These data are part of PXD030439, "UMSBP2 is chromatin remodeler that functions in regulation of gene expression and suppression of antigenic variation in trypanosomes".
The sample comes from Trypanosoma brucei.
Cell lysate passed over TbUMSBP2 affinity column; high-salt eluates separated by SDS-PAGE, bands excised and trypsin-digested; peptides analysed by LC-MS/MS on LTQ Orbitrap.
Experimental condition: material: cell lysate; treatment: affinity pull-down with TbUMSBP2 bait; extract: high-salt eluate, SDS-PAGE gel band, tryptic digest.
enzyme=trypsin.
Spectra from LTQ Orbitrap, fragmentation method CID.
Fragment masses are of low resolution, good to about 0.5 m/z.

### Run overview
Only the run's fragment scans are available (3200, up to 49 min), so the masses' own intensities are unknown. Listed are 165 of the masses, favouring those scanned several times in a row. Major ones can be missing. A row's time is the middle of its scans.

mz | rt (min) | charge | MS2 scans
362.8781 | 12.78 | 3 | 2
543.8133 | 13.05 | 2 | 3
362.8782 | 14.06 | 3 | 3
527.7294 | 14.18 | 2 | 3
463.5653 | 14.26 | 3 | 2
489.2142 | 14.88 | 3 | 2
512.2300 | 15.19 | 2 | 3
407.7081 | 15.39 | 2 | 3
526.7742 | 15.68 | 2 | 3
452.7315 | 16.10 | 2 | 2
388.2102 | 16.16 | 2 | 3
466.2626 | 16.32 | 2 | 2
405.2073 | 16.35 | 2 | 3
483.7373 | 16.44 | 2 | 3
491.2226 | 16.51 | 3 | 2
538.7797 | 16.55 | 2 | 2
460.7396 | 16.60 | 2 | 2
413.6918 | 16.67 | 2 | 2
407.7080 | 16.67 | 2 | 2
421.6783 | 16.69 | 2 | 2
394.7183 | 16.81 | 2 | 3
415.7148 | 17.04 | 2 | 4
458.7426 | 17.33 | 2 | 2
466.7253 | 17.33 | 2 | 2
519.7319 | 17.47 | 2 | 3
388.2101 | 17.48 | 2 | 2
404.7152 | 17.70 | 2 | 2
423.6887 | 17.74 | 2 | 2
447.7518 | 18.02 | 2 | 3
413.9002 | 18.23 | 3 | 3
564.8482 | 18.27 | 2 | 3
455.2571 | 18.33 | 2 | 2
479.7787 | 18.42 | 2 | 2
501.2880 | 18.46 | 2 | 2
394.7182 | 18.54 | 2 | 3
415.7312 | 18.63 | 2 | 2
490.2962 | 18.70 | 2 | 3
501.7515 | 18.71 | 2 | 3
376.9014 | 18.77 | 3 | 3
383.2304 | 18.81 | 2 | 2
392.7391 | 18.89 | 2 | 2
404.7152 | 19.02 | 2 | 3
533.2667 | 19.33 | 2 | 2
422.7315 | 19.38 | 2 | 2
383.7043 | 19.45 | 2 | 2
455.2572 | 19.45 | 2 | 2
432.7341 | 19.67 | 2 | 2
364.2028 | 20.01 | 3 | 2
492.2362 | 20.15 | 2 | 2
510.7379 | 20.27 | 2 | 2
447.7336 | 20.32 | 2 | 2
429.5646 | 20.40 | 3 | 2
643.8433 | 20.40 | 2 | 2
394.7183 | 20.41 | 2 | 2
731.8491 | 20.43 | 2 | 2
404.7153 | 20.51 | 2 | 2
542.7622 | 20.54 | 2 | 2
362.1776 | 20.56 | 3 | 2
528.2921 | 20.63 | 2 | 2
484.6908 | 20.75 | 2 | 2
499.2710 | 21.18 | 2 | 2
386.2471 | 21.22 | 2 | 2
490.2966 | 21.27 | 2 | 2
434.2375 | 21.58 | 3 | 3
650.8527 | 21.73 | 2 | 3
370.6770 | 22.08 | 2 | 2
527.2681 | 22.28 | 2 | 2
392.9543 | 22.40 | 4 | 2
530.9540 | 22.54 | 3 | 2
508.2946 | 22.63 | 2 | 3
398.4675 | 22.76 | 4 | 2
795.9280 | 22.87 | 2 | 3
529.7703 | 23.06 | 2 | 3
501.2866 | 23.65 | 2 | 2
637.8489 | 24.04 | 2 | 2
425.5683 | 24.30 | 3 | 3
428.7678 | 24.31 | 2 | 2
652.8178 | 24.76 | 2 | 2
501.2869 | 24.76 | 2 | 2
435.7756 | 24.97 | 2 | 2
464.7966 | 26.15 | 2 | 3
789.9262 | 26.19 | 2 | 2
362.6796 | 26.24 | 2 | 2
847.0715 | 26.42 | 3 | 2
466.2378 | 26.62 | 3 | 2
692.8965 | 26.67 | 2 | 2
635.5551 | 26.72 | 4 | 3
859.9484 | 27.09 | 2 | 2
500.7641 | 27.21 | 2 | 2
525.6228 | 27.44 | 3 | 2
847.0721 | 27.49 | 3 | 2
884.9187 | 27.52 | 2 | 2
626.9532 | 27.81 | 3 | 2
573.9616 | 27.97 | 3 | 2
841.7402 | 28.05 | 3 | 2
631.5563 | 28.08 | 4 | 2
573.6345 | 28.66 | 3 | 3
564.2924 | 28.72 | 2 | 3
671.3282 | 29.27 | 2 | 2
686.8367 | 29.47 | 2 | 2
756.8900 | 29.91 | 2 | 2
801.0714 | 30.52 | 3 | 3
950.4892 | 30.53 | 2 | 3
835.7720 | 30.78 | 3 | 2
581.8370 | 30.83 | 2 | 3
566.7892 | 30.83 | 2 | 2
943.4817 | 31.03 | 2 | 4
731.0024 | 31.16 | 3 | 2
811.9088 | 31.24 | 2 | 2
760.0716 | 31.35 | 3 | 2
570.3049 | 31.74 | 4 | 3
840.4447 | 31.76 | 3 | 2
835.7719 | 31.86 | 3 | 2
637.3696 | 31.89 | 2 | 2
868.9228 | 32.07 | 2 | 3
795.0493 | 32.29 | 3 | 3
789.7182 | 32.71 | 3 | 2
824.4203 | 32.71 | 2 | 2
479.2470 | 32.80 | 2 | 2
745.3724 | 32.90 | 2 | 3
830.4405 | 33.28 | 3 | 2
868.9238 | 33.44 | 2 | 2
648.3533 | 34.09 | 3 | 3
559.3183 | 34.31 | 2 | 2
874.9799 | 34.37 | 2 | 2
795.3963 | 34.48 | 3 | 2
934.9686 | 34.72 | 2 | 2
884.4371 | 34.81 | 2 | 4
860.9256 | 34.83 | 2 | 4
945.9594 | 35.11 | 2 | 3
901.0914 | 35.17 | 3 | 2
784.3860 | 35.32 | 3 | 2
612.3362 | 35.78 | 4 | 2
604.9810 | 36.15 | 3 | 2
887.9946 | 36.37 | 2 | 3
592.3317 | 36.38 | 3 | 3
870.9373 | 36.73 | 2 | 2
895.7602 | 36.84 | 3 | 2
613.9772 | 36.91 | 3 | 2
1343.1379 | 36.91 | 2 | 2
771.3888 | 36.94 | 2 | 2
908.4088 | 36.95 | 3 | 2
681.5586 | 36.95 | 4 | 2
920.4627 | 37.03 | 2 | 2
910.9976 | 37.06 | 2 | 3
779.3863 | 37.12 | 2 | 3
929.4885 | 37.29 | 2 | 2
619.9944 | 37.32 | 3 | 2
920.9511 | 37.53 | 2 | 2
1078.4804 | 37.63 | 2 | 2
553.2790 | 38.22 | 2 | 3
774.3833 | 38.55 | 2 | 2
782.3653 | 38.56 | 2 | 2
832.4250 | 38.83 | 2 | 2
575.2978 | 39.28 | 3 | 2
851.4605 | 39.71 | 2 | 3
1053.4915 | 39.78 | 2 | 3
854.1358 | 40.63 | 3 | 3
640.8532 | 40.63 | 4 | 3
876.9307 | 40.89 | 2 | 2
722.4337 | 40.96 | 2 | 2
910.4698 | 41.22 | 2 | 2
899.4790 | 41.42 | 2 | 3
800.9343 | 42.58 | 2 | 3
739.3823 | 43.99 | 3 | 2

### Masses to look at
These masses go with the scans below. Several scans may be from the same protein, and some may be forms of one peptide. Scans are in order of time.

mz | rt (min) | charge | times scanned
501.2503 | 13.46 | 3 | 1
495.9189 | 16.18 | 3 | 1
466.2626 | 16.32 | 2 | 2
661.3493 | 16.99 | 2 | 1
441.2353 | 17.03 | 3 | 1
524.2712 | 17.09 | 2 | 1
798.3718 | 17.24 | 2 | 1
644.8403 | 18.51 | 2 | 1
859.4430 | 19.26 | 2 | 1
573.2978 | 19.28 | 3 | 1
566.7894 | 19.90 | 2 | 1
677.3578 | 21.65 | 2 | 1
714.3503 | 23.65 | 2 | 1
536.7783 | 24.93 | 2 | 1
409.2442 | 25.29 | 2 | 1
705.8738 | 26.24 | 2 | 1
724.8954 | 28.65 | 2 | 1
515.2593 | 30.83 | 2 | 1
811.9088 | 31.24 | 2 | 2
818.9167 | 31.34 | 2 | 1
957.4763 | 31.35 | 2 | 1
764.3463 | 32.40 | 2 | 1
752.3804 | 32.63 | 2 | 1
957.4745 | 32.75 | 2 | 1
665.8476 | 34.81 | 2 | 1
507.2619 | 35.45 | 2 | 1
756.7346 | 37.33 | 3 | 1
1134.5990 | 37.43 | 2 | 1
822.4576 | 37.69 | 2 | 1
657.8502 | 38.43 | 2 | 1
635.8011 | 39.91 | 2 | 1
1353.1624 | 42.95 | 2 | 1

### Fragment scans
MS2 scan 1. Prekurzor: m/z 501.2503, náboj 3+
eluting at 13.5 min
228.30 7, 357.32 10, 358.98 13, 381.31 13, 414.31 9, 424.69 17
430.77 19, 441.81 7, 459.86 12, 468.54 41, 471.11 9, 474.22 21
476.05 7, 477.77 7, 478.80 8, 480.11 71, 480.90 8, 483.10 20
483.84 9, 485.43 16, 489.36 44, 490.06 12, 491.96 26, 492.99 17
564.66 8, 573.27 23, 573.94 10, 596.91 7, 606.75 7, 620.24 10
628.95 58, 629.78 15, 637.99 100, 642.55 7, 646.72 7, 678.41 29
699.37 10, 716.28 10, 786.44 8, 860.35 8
Top hit: VKEGEVGSSTM(ox)PHK
Probability correct: 99%
From: Adenylosuccinate lyase (Tb09.160.5560, Q38EJ2)
Peak identities:
y12++	637.99
y9++	480.11
y12-H2O++ or y5+	628.95
y13+++	468.54
b13++	678.41
y11++	573.27
y8++	430.77
y6++	358.98
y3+	381.31
y6+	716.28
b7+	699.37
b3+	357.32
b4+	414.31
b10-H2O++	478.80
y8+	860.35
b8+	786.44
b6+	642.55
b2+	228.30

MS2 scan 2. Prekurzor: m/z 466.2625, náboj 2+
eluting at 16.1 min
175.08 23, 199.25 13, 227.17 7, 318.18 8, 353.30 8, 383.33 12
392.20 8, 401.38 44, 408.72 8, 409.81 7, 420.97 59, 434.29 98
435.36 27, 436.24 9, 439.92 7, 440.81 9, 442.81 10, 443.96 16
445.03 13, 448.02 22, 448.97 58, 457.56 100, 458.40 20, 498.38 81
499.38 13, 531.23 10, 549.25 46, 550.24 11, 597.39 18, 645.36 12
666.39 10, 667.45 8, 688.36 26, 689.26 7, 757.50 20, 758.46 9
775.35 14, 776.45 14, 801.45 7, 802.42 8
Top hit: IIRDVC(cam)R
Probability correct: 99%
From: Phosphotransferase (Tb10.70.5800, Q38C41)
Peak identities:
parent-H2O++	457.56
y3+	434.29
b4+	498.38
y4+	549.25
y3+ M+1	435.36
y5-NH3+	688.36
y1+	175.08
b6+	757.50
b5+	597.39
b4+ M+1	499.38
a2+	199.25
b3+	383.33
y4+ M+1	550.24
b6+ M+1	758.46
y2-NH3+	318.18
y5++	353.30
y6-NH3+	801.45
y5-NH3+ M+1	689.26
b2+	227.17

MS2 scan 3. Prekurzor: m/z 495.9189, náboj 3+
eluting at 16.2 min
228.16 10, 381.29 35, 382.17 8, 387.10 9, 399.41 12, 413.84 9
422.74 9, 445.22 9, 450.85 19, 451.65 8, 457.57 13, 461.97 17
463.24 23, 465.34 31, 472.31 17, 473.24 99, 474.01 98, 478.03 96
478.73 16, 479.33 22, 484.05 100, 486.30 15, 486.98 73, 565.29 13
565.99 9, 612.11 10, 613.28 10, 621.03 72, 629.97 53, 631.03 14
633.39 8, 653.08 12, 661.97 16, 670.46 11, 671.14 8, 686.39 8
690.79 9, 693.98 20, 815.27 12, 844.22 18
Against scan 1, this peptide measures about 15.99 Da lighter. Recurring here: scan 1's b2+ and y3+. Shifted by that mass, divided by the ion's charge: that scan's b13++ to 670.46, y8+ to 844.22, y8++ to 422.74, y9++ to 472.31, y11++ to 565.29.
Top hit: VKEGEVGSSTMPHK
Probability correct: 99%
From: Adenylosuccinate lyase (Tb09.160.5560, Q38EJ2)
Peak identities:
y12++	629.97
y3+	381.29
y13+++ or y9-H2O++	463.24
y13++	693.98
y8+	844.22
y9++	472.31
b10-H2O++	478.73
y11++	565.29
b13++	670.46
y5+	613.28
b2+	228.16
y8++	422.74
y3+ M+1	382.17

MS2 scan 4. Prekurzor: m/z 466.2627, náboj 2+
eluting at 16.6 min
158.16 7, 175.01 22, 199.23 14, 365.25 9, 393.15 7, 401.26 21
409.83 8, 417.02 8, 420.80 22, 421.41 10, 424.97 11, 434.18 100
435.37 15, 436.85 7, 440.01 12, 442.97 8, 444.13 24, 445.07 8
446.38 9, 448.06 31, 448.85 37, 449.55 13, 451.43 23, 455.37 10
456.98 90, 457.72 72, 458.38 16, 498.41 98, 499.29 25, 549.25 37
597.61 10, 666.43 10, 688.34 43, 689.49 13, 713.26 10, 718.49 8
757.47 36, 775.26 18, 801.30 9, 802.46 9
Same precursor as scan 2. The peaks in common include scan 2's b4+, b6+, y1+, y3+ and y4+.
Top hit: IIRDVC(cam)R
Probability correct: 98%
From: Phosphotransferase (Tb10.70.5800, Q38C41)
Peak identities:
y3+	434.18
b4+	498.41
parent-H2O++	456.98
y4+	549.25
b6+	757.47
b4+ M+1	499.29
y1+	175.01
y3+ M+1	435.37
a2+	199.23
b3-H2O+	365.25
y6++	409.83
y1-NH3+	158.16

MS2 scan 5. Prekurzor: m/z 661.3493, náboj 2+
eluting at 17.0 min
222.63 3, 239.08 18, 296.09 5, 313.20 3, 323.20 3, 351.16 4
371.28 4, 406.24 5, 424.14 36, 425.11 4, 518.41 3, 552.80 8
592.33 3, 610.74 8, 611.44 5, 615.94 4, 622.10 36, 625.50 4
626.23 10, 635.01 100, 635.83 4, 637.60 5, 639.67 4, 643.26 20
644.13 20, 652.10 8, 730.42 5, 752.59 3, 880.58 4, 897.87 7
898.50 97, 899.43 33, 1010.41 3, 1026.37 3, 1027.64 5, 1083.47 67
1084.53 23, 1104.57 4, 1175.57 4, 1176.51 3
Top hit: THGQPASPTNLAK
Probability correct: 99%
From: Adenylosuccinate lyase (Tb09.160.5560, Q38EJ2)
Peak identities:
y9+	898.50
y11+	1083.47
b4+	424.14
y9+ M+1	899.43
y11+ M+1	1084.53
y6+	643.26
b2+	239.08
y6-NH3+	626.23
b11++	552.80
y12++	610.74
b3+	296.09
b4-H2O+	406.24
y7+	730.42
b12+	1175.57
b11+	1104.57
b4+ M+1	425.11
y9-H2O+	880.58
b6+	592.33
y10+	1026.37
b12+ M+1	1176.51

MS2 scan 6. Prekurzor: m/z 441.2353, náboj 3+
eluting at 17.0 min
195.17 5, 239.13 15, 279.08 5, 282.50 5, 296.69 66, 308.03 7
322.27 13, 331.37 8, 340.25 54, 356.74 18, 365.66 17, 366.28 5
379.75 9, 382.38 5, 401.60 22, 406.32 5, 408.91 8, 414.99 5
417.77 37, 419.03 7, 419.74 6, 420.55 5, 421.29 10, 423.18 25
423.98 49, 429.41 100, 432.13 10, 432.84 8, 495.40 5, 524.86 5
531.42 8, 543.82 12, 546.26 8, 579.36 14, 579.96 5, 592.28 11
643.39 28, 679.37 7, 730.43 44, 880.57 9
Same neutral mass as scan 5, at another charge and at about the same time. The peaks in common include that scan's b2+, b6+, y6+ and y7+.
Top hit: THGQPASPTNLAK
Probability correct: 99%
From: Adenylosuccinate lyase (Tb09.160.5560, Q38EJ2)
Peak identities:
b6++	296.69
b7++	340.25
y7+	730.43
y6+	643.39
y8++ or y12-H2O+++	401.60
y7-H2O++	356.74
y7++	365.66
b2+	239.13
b12-H2O++	579.36
y6++	322.27
b11-H2O++	543.82
b6+	592.28
b8-H2O++	379.75
y5+	546.26
b7+	679.37

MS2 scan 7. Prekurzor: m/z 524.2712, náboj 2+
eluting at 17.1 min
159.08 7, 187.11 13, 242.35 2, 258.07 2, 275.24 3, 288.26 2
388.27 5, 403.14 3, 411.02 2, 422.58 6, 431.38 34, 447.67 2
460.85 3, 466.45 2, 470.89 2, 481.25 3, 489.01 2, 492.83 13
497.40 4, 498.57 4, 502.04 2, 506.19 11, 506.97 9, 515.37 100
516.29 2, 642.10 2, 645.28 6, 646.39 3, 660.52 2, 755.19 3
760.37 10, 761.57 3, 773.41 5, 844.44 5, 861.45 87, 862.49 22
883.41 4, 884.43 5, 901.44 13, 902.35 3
Top hit: SVTDEQLQK
Probability correct: 99%
From: Adenylosuccinate lyase (Tb09.160.5560, Q38EJ2)
Peak identities:
parent-H2O++	515.37
y7+	861.45
y7++	431.38
y7+ M+1	862.49
b2+	187.11
b8+	901.44
y6+	760.37
a2+	159.08
y5+	645.28
y3+	388.27
b7+	773.41
b8-NH3+	884.43
y7-NH3+	844.44
b8-H2O+	883.41
y2+	275.24
y5+ M+1	646.39
b8+ M+1	902.35
b4+	403.14
y6+ M+1	761.57
b3+	288.26
y2-NH3+	258.07

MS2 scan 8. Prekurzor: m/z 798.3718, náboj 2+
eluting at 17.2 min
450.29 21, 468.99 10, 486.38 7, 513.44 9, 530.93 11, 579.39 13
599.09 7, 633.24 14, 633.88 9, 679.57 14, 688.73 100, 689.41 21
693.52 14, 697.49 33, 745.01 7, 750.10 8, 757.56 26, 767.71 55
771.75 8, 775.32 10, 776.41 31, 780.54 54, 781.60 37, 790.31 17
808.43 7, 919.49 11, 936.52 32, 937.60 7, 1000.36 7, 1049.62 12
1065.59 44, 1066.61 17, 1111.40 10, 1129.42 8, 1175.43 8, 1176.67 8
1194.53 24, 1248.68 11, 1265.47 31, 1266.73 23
Top hit: TTQAEEENNEFKR
Probability correct: 99%
From: Uncharacterized protein (Tb11.1380, Q4FKA8)
Peak identities:
y8+	1065.59
y11++	697.49
y7+	936.52
y10+	1265.47
y9+	1194.53
y3+	450.29
y8+ M+1	1066.61
y10++	633.24
y5+	693.52
y4+	579.39
y7-NH3+	919.49
y10-NH3+	1248.68
y7++	468.99
b5-H2O+	513.44
b10-NH3+	1129.42
y7+ M+1	937.60
b9-NH3+	1000.36

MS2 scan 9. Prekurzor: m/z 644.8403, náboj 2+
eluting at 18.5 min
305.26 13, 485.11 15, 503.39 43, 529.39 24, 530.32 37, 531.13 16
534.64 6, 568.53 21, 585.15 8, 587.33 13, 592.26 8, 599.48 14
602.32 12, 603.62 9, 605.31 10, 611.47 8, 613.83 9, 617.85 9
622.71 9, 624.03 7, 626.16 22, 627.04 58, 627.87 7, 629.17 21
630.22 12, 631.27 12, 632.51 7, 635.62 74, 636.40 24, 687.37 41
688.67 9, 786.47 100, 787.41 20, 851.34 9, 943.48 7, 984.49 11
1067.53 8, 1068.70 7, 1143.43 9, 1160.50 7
Top hit: RQLC(cam)EVPTTGK
Probability correct: 90%
From: Adenylosuccinate lyase (Tb09.160.5560, Q38EJ2)
Peak identities:
b6+	786.47
parent-H2O++	635.62
y5+	503.39
b5+	687.37
a4+	530.32
b6+ M+1	787.41
y3+	305.26
y6+	602.32
b8+	984.49
b9-H2O+	1067.53

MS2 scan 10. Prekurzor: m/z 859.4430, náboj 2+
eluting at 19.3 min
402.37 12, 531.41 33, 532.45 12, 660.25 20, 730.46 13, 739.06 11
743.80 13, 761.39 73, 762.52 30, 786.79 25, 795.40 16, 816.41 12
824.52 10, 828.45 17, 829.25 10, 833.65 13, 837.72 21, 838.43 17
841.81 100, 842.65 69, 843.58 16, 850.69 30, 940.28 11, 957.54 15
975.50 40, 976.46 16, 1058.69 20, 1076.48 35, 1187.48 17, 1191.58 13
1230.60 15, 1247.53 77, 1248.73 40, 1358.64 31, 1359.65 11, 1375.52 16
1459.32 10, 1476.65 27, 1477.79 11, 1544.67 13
Top hit: KLTQGNTDVTEEQVR
Probability correct: 98%
From: Adenylosuccinate lyase (Tb09.160.5560, Q38EJ2)
Peak identities:
y11+	1247.53
y6+	761.39
y8+	975.50
y11+ M+1	1248.73
y9+	1076.48
y4+	531.41
y6+ M+1	762.52
parent-H2O++	850.69
y13+	1476.65
y5+	660.25
b10+	1058.69
b11+	1187.48
y8+ M+1	976.46
y12+	1375.52
y14++	795.40
y11-NH3+	1230.60
b9+	957.54
y3+	402.37
y4+ M+1	532.45
y13+ M+1	1477.79
y13++	739.06

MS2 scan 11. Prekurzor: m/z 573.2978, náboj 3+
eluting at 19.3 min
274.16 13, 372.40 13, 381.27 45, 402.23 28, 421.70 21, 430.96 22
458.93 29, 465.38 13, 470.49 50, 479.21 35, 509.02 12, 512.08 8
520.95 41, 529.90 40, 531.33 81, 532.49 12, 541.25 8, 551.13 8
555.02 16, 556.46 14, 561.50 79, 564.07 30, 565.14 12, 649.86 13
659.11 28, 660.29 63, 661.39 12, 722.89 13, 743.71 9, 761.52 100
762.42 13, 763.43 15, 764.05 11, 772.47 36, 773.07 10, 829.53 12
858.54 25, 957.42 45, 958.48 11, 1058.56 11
Same neutral mass as scan 10, at another charge and at about the same time. The peaks in common include that scan's b9+, b10+, y3+, y4+, y5+ and y6+.
Top hit: KLTQGNTDVTEEQVR
Probability correct: 99%
From: Adenylosuccinate lyase (Tb09.160.5560, Q38EJ2)
Peak identities:
y6+	761.52
y4+	531.33
y5+	660.29
b9-H2O++	470.49
y6++	381.27
b9+	957.42
b10-H2O++	520.95
b10++	529.90
b14++	772.47
b9++	479.21
b12++	659.11
y3+	402.23
b8+	858.54
y7++	430.96
b14-H2O++	763.43
y2+	274.16
y6+ M+1	762.42
b12-H2O++	649.86
b7++	372.40
b13++	722.89
y5+ M+1	661.39
y4+ M+1	532.49
b9+ M+1	958.48
b10+	1058.56

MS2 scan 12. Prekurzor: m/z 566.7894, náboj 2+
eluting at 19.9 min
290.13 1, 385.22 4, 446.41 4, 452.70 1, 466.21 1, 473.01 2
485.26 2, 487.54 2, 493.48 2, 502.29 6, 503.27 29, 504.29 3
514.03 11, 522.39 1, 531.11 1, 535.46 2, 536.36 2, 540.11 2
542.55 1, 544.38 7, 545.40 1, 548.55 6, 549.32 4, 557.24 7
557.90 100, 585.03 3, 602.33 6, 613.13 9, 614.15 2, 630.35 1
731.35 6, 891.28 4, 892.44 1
Top hit: QLC(cam)EVPTTGK
Probability correct: 99%
From: Adenylosuccinate lyase (Tb09.160.5560, Q38EJ2)
Peak identities:
parent-H2O++	557.90
y5+	503.27
b4-NH3+	514.03
b5-NH3+	613.13
y7+	731.35
y8++	446.41
b3-NH3+	385.22
y8+	891.28
y5+ M+1	504.29
b5-NH3+ M+1	614.15
y8+ M+1	892.44

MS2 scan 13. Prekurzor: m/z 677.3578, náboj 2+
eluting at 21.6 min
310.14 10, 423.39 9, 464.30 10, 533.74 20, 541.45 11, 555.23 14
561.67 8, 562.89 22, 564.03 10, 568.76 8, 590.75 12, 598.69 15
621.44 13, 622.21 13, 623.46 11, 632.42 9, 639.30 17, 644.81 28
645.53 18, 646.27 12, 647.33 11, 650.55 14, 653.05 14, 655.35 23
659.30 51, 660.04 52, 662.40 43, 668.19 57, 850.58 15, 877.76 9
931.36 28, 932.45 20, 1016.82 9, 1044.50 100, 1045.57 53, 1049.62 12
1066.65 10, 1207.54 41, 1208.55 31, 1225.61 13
Top hit: SAETDRTVALYK
Probability correct: 99%
From: Uncharacterized protein (Tb11.1380, Q4FKA8)
Peak identities:
b10+	1044.50
parent-H2O++	668.19
b10+ M+1	1045.57
b11+	1207.54
b11+ M+1	1208.55
b9+	931.36
y9++	533.74
b9+ M+1	932.45
y7+	850.58
y9+	1066.65
y2+	310.14

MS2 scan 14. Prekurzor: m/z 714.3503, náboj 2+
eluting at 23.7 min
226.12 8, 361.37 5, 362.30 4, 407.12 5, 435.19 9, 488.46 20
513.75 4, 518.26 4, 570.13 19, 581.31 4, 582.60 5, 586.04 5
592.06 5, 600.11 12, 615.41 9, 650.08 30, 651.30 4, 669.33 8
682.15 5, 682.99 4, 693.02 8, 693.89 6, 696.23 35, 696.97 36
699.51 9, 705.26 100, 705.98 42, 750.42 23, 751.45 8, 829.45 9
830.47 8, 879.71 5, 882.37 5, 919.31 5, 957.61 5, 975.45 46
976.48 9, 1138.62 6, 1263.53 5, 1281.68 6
Top hit: EC(cam)YPKPYETLK
Probability correct: 99%
From: Adenylosuccinate lyase (Tb09.160.5560, Q38EJ2)
Peak identities:
parent-H2O++	705.26
y8+	975.45
y10++	650.08
y6+	750.42
y8++	488.46
y9++	570.13
b3-H2O+	435.19
y8+ M+1	976.48
y6+ M+1	751.45
y9+	1138.62
y8-H2O+	957.61
y3+	361.37
b10-H2O+	1263.53

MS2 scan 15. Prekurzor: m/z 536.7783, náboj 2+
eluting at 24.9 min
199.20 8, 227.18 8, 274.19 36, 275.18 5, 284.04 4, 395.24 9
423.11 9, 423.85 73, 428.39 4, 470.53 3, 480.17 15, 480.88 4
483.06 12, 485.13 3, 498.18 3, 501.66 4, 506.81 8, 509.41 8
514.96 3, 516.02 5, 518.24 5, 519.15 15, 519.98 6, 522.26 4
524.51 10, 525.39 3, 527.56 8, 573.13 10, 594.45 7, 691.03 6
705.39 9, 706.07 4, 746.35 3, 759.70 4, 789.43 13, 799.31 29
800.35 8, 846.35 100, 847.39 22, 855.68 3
Top hit: ILGPE(me)C(cam)DVR
Probability correct: 80%
Other possibilities: ILGPEC(cam)D(me)VR [10%]
The peaks do not settle the modification site.
From: Phosphotransferase (Tb10.70.5800, Q38C41)
Peak identities, taking the likeliest candidate:
y7+	846.35
y7++	423.85
y2+	274.19
b7+	799.31
y7+ M+1	847.39
y8++	480.17
y6+	789.43
y6++	395.24
a2+	199.20
parent-H2O++	527.56
b7+ M+1	800.35
b2+	227.18

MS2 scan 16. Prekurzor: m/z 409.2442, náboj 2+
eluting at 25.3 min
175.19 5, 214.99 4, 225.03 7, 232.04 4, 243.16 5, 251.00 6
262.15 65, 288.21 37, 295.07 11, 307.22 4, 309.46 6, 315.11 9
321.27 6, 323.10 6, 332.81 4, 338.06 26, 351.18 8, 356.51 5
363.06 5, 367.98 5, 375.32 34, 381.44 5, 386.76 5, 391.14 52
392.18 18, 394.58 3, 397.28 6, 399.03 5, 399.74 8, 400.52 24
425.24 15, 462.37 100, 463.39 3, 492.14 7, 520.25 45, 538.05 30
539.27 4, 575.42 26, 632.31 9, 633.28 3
Top hit: EIISLSR
Probability correct: 85%
From: Uncharacterized protein (Tb11.1380, Q4FKA8)
Peak identities:
y4+	462.37
y2+	262.15
y5++	288.21
y3+	375.32
y5+	575.42
parent-H2O++	400.52
b4-H2O+	425.24
y1+	175.19
b2+	243.16
y4+ M+1	463.39

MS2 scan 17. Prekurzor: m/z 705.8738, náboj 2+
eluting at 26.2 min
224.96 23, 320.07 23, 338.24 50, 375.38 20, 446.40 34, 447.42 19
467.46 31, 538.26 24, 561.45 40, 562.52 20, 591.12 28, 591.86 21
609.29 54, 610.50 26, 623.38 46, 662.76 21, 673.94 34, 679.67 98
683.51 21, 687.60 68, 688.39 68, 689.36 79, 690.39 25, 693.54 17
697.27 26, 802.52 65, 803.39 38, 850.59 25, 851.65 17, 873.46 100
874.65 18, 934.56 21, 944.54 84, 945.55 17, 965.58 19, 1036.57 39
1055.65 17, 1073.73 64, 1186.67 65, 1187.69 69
Top hit: SHLEAALQDATVR
Probability correct: 99%
From: Uncharacterized protein (Tb11.1380, Q4FKA8)
Peak identities:
y8+	873.46
y9+	944.54
y6+	689.36
y11+	1186.67
y7+	802.52
y10+	1073.73
b6+	609.29
b3+	338.24
y5+	561.45
b10+	1036.57
y7+ M+1	803.39
y4+	446.40
b4+	467.46
y6+ M+1	690.39
b8+	850.59
b5+	538.26
b3-H2O+	320.07
b2+	224.96
y12++	662.76
y3+	375.38
y5+ M+1	562.52
b9+	965.58
y8+ M+1	874.65
y9+ M+1	945.55
b8+ M+1	851.65
y10-H2O+	1055.65

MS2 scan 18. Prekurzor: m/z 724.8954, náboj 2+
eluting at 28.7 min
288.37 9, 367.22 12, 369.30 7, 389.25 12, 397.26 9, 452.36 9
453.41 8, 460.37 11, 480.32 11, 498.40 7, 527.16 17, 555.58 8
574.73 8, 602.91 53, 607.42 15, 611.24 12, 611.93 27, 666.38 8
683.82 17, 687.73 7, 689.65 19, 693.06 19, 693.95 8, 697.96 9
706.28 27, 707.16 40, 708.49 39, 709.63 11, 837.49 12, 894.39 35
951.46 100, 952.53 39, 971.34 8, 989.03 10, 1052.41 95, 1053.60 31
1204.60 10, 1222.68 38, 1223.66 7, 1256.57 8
Top hit: IIGLTGGETM(ox)ATIR
Probability correct: 99%
From: Uncharacterized protein (Tb11.1380, Q4FKA8)
Peak identities:
y9+	951.46
y10+	1052.41
y12-H2O++	602.91
y9+ M+1	952.53
y6+	708.49
y12+	1222.68
y8+	894.39
y10+ M+1	1053.60
y12++	611.93
y10++ or a6+	527.16
y5+	607.42
y7+	837.49
y3+	389.25
y4+	460.37
b5-H2O+	480.32
y6+ M+1	709.63
y12-H2O+	1204.60
y2+	288.37
b4+	397.26
b13-H2O+	1256.57
b6+	555.58
b10-H2O+	971.34
y12+ M+1	1223.66
b5+	498.40
a4+	369.30

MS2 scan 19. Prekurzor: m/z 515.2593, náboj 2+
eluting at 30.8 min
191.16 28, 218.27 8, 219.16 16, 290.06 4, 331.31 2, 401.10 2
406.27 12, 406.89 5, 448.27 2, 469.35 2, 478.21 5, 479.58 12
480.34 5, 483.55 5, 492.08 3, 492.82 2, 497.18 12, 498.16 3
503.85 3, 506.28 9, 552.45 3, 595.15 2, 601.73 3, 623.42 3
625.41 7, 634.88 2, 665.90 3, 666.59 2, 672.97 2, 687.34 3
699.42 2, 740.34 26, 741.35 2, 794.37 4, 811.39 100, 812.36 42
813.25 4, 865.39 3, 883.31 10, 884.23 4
Top hit: AFADM(ox)FLAK
Probability correct: 99%
From: Adenylosuccinate lyase (Tb09.160.5560, Q38EJ2)
Peak identities:
y7+	811.39
a2+	191.16
y6+	740.34
b2+	219.16
y7++	406.27
y8++	479.58
b8+	883.31
parent-H2O++	506.28
y2+	218.27
y5+	625.41
y4+	478.21
b3+	290.06
b8+ M+1	884.23
b8-H2O+	865.39
y6+ M+1	741.35
y3+	331.31

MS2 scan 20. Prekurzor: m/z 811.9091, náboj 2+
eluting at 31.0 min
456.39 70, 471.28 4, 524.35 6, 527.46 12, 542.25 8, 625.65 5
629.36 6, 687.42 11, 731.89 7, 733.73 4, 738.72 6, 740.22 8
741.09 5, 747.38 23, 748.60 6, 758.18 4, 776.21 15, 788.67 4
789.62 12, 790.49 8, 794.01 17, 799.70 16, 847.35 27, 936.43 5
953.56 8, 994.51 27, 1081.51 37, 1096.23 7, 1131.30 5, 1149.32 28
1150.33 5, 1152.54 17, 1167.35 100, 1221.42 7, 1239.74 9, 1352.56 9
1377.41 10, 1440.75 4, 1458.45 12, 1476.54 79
Top hit: AAQLSASFC(cam)C(cam)APLVK
Probability correct: 99%
From: Phosphotransferase (Tb10.70.5800, Q38C41)
Peak identities:
b11+	1167.35
b14+	1476.54
y4+	456.39
y9+	1081.51
b11-H2O+	1149.32
y8+	994.51
y7+	847.35
y10+	1152.54
b8+	776.21
y5+	527.46
y6+	687.42
b13+	1377.41
y12+	1352.56
y11+	1239.74
b6+	542.25
y13-H2O++	731.89
b10+	1096.23
y11-H2O+	1221.42
b7+	629.36
b6-H2O+	524.35
b9+	936.43
b8-H2O+	758.18
b5+	471.28

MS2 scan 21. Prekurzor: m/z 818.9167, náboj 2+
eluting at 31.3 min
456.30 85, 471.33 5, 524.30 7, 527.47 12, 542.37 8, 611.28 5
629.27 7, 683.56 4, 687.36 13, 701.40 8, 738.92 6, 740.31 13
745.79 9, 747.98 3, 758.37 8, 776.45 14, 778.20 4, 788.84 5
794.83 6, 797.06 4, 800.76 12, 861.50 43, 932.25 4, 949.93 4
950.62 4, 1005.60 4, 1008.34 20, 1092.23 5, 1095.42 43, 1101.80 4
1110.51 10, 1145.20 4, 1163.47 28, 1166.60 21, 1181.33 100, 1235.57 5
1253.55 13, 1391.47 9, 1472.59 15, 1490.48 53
Relative to scan 20, the neutral mass is about 14.02 Da heavier. The peaks in common include scan 20's b5+, b6+, b7+, b8+, y4+ and y5+. Moved by the same mass: scan 20's b10+ to 1110.51, b11+ to 1181.33, b13+ to 1391.47, b14+ to 1490.48, y6+ to 701.40.
Top hit: AAQLSASFC(cam)C(pam)APLVK
Probability correct: 90%
From: Phosphotransferase (Tb10.70.5800, Q38C41)
Peak identities:
b11+	1181.33
y4+	456.30
b14+	1490.48
y9+	1095.42
y7+	861.50
b11-H2O+	1163.47
y10+	1166.60
y8+	1008.34
b14-H2O+	1472.59
b8+	776.45
y11+	1253.55
y5+	527.47
b10+	1110.51
b13+	1391.47
b6+	542.37
y6+	701.40
b8-H2O+	758.37
b7+	629.27
b6-H2O+	524.30
y13-H2O++	738.92
b5+	471.33
b7-H2O+	611.28
y11-H2O+	1235.57
y13++	747.98

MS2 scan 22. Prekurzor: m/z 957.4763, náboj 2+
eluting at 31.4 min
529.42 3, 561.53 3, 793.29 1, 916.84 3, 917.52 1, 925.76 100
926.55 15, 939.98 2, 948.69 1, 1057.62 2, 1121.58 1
Top hit: FAGMISADRM(ox)PGLQFTR
Probability correct: 55%
From: Phosphotransferase (Tb10.70.5800, Q38C41), if the peptide is right
Peak identities:
y9++	561.53
b8+	793.29

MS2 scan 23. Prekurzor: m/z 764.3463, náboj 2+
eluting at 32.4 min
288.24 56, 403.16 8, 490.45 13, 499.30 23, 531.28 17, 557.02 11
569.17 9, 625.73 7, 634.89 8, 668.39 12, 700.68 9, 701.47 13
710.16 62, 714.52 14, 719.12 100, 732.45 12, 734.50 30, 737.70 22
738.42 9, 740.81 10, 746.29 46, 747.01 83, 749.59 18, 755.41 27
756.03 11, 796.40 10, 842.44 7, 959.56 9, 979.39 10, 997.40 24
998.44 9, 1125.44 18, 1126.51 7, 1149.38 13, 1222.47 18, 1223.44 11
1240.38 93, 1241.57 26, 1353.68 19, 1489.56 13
Top hit: VC(cam)GVDVQSIEDLR, carrying a calcium ion in place of two protons (+37.947 Da) at an undetermined site
Probability correct: 90%
From: Phosphotransferase (Tb10.70.5800, Q38C41)
Peak identities:
b11+	1240.38
y2+	288.24
parent-H2O++	755.41
b11+ M+1	1241.57
b12+	1353.68
b10+	1125.44
b11-H2O+	1222.47
y6-H2O+	714.52
b6+	668.39
y6+	732.45
y9++	557.02
b11-H2O+ M+1	1223.44
b9-NH3+	979.39
b7+	796.40
b5+	569.17
y8+	959.56
y11++	634.89
y3+	403.16
y11-H2O++	625.73
b10+ M+1	1126.51
y7-H2O+	842.44

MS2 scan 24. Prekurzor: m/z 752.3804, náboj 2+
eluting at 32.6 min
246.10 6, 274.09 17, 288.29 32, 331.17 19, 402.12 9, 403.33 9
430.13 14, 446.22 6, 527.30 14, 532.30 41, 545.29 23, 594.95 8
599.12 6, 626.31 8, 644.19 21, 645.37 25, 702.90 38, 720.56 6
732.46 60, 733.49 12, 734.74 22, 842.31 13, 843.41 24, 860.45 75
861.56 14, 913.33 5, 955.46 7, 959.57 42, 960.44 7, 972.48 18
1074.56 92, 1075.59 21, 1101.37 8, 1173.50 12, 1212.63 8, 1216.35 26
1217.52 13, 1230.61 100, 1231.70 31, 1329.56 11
Relative to scan 23, this peptide measures about 23.93 Da lighter. The peaks in common include scan 23's y2+, y6+ and y8+. Moved by the same mass: that scan's b5+ to 545.29, b6+ to 644.19, b10+ to 1101.37, b12+ to 1329.56.
Top hit: VC(pam)GVDVQSIEDLR
Probability correct: 90%
From: Phosphotransferase (Tb10.70.5800, Q38C41)
Peak identities:
y11+	1230.61
y9+	1074.56
y7+	860.45
y6+	732.46
y8+	959.57
y4+	532.30
y12++	702.90
y2+	288.29
y11+ M+1	1231.70
y5+	645.37
y7-NH3+	843.41
b5+	545.29
b6+	644.19
y9+ M+1	1075.59
b3+	331.17
b9+	972.48
b2+	274.09
y7+ M+1	861.56
b5-H2O+	527.30
b4+	430.13
b8-NH3+	842.31
y6+ M+1	733.49
y10+	1173.50
b12+	1329.56
y11-H2O+	1212.63
b6-H2O+	626.31
b10+	1101.37
y8+ M+1	960.44
b9-NH3+	955.46
a2+	246.10

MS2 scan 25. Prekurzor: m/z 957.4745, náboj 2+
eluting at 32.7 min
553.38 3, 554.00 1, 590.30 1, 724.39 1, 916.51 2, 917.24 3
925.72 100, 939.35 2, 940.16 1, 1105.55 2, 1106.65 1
Top hit: FAGM(ox)ISADRMPGLQFTR
Probability correct: 55%
From: Phosphotransferase (Tb10.70.5800, Q38C41), if the peptide is right
Peak identities:
y9++	553.38
y9+	1105.55
y9+ M+1	1106.65

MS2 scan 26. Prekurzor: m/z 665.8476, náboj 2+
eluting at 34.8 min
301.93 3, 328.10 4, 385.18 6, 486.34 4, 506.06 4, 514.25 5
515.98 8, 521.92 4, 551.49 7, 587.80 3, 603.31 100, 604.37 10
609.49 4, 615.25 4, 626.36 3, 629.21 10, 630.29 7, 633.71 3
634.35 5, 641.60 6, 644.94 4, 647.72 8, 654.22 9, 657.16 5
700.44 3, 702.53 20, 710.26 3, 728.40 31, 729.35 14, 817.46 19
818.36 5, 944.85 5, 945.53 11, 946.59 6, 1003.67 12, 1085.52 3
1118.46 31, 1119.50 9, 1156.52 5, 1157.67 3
Top hit: LVDWDVPM(ox)LAR
Probability correct: 99%
From: Adenylosuccinate lyase (Tb09.160.5560, Q38EJ2)
Peak identities:
y5+	603.31
b6+	728.40
y9+	1118.46
y6+	702.53
y7+	817.46
b6+ M+1	729.35
y8+	1003.67
y5+ M+1	604.37
b5+	629.21
y9+ M+1	1119.50
b10+	1156.52
b4+	514.25
y7+ M+1	818.36
y10++	609.49
a4+	486.34
b3+	328.10
b10+ M+1	1157.67
b9+	1085.52
a6+	700.44
b6-H2O+	710.26

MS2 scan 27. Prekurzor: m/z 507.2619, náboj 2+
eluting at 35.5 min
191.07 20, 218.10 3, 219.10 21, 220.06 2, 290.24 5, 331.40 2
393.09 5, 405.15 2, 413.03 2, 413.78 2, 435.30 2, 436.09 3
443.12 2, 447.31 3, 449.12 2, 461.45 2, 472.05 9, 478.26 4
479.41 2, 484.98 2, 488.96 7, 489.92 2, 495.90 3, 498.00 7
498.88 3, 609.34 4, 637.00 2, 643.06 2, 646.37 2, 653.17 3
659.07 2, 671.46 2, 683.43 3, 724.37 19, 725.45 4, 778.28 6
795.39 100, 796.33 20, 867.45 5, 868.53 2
Relative to scan 19, this peptide measures about 15.99 Da lighter. Shared peaks include that scan's b2+, b3+, y2+ and y4+. Shifted by that mass, divided by the ion's charge: that scan's b8+ to 867.45, y5+ to 609.34, y6+ to 724.37, y7+ to 795.39, y8++ to 472.05.
Top hit: AFADMFLAK
Probability correct: 99%
From: Adenylosuccinate lyase (Tb09.160.5560, Q38EJ2)
Peak identities:
y7+	795.39
b2+	219.10
a2+	191.07
y6+	724.37
y8++	472.05
b3+	290.24
b8+	867.45
y6+ M+1	725.45
y4+	478.26
y5+	609.34
y2+	218.10
b6+	683.43
b4+	405.15
b8+ M+1	868.53

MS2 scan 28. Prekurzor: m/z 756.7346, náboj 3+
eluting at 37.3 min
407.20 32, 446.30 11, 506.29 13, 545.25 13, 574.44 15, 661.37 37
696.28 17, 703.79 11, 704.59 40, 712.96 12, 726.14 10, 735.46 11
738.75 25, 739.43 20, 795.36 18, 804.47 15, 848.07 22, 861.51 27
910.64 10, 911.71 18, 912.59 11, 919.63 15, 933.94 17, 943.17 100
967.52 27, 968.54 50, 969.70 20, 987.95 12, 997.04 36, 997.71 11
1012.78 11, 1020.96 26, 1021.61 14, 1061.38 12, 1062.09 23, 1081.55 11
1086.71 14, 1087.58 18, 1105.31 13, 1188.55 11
Top hit: NLGVPIGHAC(cam)VAFASISQGLEK
Probability correct: 90%
From: Adenylosuccinate lyase (Tb09.160.5560, Q38EJ2)
Peak identities:
y18++	943.17
b14++	704.59
y6+	661.37
b20++	997.04
y8+	861.51
y20++	1020.96
b17++	848.07
y5+	574.44
b16++	804.47
y4+	446.30

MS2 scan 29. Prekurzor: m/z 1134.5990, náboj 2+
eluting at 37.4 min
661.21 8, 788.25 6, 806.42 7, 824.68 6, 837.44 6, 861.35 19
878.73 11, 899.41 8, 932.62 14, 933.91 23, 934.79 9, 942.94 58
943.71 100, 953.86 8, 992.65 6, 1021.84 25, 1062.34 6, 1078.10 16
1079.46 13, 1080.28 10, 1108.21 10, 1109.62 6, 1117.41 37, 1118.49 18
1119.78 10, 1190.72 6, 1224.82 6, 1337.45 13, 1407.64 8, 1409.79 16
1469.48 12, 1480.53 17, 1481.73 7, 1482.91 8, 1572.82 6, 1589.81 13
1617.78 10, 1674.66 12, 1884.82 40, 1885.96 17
The same neutral mass as scan 28, at another charge and at about the same time. Recurring here: that scan's y6+, y8+ and y18++.
Top hit: NLGVPIGHAC(cam)VAFASISQGLEK
Probability correct: 99%
From: Adenylosuccinate lyase (Tb09.160.5560, Q38EJ2)
Peak identities:
y18++	942.94
y18+	1884.82
y18-H2O++	933.91
y8+	861.35
y14+	1480.53
y18+ M+1	1885.96
y13+	1409.79
y9+	932.62
y10+	1079.46
b16-H2O+	1589.81
y16+	1674.66
y15+	1617.78
y10+ M+1	1080.28
y6+	661.21
b14+	1407.64
y14+ M+1	1481.73
b8+	788.25
y19++	992.65
y10-NH3+	1062.34

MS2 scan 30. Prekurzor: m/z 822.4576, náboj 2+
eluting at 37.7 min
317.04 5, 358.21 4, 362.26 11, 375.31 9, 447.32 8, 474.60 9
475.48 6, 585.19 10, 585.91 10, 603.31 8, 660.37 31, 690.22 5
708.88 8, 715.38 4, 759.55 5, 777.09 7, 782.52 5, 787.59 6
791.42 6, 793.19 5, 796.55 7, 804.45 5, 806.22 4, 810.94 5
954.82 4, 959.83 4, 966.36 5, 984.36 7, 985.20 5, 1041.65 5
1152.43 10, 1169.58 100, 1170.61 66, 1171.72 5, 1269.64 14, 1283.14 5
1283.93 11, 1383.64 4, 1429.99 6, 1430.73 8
Top hit: TIFIPIEAVGEVNNK
Probability correct: 99%
From: Uncharacterized protein (Tb11.1380, Q4FKA8)
Peak identities:
y11+	1169.58
y6+	660.37
b12+	1269.64
b3+	362.26
b11-H2O+ or y11-NH3+	1152.43
y11++ or y5-H2O+	585.19
y3+	375.31
y4+	474.60
a4+	447.32
y5+	603.31
b7-H2O+	796.55
y13+	1429.99
y7+	759.55
b10+	1041.65
y13++	715.38
y3-NH3+	358.21
b13+	1383.64

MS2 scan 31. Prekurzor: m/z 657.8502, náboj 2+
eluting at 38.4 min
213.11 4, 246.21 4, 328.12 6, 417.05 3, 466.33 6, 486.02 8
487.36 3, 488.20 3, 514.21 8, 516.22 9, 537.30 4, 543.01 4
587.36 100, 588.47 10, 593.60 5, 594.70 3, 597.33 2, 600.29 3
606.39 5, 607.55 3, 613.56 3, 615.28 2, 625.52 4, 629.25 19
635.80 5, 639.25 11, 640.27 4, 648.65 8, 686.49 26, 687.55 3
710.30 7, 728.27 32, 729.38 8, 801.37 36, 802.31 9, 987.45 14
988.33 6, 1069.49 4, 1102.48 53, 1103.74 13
Compared with scan 26, this peptide measures about 15.99 Da lighter. The peaks in common include scan 26's b3+, b4+, b5+ and b6+. Moved by the same mass: that scan's b9+ to 1069.49, y5+ to 587.36, y6+ to 686.49, y7+ to 801.37, y8+ to 987.45.
Top hit: LVDWDVPMLAR
Probability correct: 99%
From: Adenylosuccinate lyase (Tb09.160.5560, Q38EJ2)
Peak identities:
y5+	587.36
y9+	1102.48
y7+	801.37
b6+	728.27
y6+	686.49
b5+	629.25
y8+	987.45
y5+ M+1	588.47
y7+ M+1	802.31
b6+ M+1	729.38
b4+	514.21
b6-H2O+	710.30
b3+	328.12
y8+ M+1	988.33
b2+	213.11
b9+	1069.49
y2+	246.21
y6+ M+1	687.55

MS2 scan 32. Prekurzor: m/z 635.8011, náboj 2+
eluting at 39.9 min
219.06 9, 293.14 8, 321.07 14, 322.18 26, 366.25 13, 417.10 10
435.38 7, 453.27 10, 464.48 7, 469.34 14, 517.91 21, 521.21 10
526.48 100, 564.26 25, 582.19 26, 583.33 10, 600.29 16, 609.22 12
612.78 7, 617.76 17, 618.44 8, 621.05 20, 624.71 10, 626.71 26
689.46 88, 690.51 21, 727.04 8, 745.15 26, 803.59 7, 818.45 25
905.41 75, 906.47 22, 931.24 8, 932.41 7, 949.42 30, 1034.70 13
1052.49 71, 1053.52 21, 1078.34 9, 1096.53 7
Top hit: AFFSEYGFFR
Probability correct: 99%
From: Adenylosuccinate lyase (Tb09.160.5560, Q38EJ2)
Peak identities:
y4+ or y8++	526.48
y5+	689.46
y7+	905.41
y8+	1052.49
b8+	949.42
parent-H2O++	626.71
y2+	322.18
b5+	582.19
b5-H2O+	564.26
y6+	818.45
y7+ M+1	906.47
y8-H2O++	517.91
y8+ M+1	1053.52
y5+ M+1	690.51
y9++	600.29
y3+	469.34
b3+	366.25
b4+	453.27
b5+ M+1	583.33
b2+	219.06
b9+	1096.53
b4-H2O+	435.38

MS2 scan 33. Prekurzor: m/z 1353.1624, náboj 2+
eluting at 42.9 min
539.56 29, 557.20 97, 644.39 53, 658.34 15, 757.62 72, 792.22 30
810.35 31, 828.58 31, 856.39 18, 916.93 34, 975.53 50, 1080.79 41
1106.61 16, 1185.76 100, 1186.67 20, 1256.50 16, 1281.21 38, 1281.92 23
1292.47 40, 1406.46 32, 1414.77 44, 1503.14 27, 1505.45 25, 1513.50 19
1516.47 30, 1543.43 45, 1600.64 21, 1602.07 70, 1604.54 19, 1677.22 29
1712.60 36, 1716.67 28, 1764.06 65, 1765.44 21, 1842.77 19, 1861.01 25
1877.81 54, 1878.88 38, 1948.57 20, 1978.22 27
Top hit: GSPSDLNGVDYSVDNPLFALSPLDGR
Probability correct: 99%
From: Adenylosuccinate lyase (Tb09.160.5560, Q38EJ2)
Peak identities:
y11+	1185.76
b6+ or y5+	557.20
y7+ or y14++	757.62
y16+	1764.06
b18+	1877.81
y6+	644.39
y9+	975.53
y13+	1414.77
y24++	1281.21
b14+	1406.46
b9-NH3+	810.35
y8+	828.58
y15-H2O++	792.22
y18+	1978.22
y17-H2O+ or b18-NH3+	1861.01
b16-NH3+ or y15+	1600.64
y11+ M+1	1186.67

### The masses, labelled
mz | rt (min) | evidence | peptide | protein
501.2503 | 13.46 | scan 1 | VKEGEVGSSTM(ox)PHK | Adenylosuccinate lyase (Q38EJ2)
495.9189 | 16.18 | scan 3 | VKEGEVGSSTMPHK | Adenylosuccinate lyase (Q38EJ2)
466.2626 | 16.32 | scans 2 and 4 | IIRDVC(cam)R | Phosphotransferase (Q38C41)
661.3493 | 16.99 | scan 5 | THGQPASPTNLAK | Adenylosuccinate lyase (Q38EJ2)
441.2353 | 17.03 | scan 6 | THGQPASPTNLAK | Adenylosuccinate lyase (Q38EJ2)
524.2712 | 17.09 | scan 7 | SVTDEQLQK | Adenylosuccinate lyase (Q38EJ2)
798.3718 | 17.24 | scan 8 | TTQAEEENNEFKR | Uncharacterized protein (Q4FKA8)
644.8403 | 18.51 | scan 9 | RQLC(cam)EVPTTGK | Adenylosuccinate lyase (Q38EJ2)
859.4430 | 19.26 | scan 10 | KLTQGNTDVTEEQVR | Adenylosuccinate lyase (Q38EJ2)
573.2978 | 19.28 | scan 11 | KLTQGNTDVTEEQVR | Adenylosuccinate lyase (Q38EJ2)
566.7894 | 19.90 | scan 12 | QLC(cam)EVPTTGK | Adenylosuccinate lyase (Q38EJ2)
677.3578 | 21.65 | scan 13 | SAETDRTVALYK | Uncharacterized protein (Q4FKA8)
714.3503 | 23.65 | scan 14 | EC(cam)YPKPYETLK | Adenylosuccinate lyase (Q38EJ2)
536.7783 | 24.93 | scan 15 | ILGPE(me)C(cam)DVR (site uncertain) | Phosphotransferase (Q38C41)
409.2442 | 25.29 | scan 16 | EIISLSR | Uncharacterized protein (Q4FKA8)
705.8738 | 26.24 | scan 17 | SHLEAALQDATVR | Uncharacterized protein (Q4FKA8)
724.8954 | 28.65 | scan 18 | IIGLTGGETM(ox)ATIR | Uncharacterized protein (Q4FKA8)
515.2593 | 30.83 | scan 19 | AFADM(ox)FLAK | Adenylosuccinate lyase (Q38EJ2)
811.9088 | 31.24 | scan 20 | AAQLSASFC(cam)C(cam)APLVK | Phosphotransferase (Q38C41)
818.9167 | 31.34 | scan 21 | AAQLSASFC(cam)C(pam)APLVK | Phosphotransferase (Q38C41)
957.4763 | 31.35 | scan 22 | FAGMISADRM(ox)PGLQFTR (uncertain) | Phosphotransferase (Q38C41), if the peptide is right
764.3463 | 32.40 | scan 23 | VC(cam)GVDVQSIEDLR, carrying a calcium ion in place of two protons (+37.947 Da) at an undetermined site | Phosphotransferase (Q38C41)
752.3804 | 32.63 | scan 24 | VC(pam)GVDVQSIEDLR | Phosphotransferase (Q38C41)
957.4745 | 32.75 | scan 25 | FAGM(ox)ISADRMPGLQFTR (uncertain) | Phosphotransferase (Q38C41), if the peptide is right
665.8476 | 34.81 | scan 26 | LVDWDVPM(ox)LAR | Adenylosuccinate lyase (Q38EJ2)
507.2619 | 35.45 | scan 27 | AFADMFLAK | Adenylosuccinate lyase (Q38EJ2)
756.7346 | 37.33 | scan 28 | NLGVPIGHAC(cam)VAFASISQGLEK | Adenylosuccinate lyase (Q38EJ2)
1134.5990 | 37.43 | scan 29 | NLGVPIGHAC(cam)VAFASISQGLEK | Adenylosuccinate lyase (Q38EJ2)
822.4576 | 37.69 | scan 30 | TIFIPIEAVGEVNNK | Uncharacterized protein (Q4FKA8)
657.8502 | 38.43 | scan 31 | LVDWDVPMLAR | Adenylosuccinate lyase (Q38EJ2)
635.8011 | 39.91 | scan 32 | AFFSEYGFFR | Adenylosuccinate lyase (Q38EJ2)
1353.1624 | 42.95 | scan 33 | GSPSDLNGVDYSVDNPLFALSPLDGR | Adenylosuccinate lyase (Q38EJ2)

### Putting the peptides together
- Scans 1, 3, 5, 6, 7, 9, 10, 11, 12, 14, 19, 26, 27, 28, 29, 31, 32 and 33: 12 peptides of Adenylosuccinate lyase (Tb09.160.5560, Q38EJ2). These scans cover residues 4-29, 39-48, 73-81, 173-196, 210-220, 242-250, 303-316, 360-381 and 411-436 of its 471 residues.
- Scans 2, 4, 15, 20, 21, 23 and 24: 4 peptides of Phosphotransferase (Tb10.70.5800, Q38C41). These scans cover residues 368-387, 393-407 and 440-448 of its 471 residues. Scans 22 and 25 may belong here too.
- Scans 8, 13, 16, 17, 18 and 30: 6 peptides of Uncharacterized protein (Tb11.1380, Q4FKA8). These scans cover residues 59-73, 92-131, 234-245 and 303-309 of its 399 residues.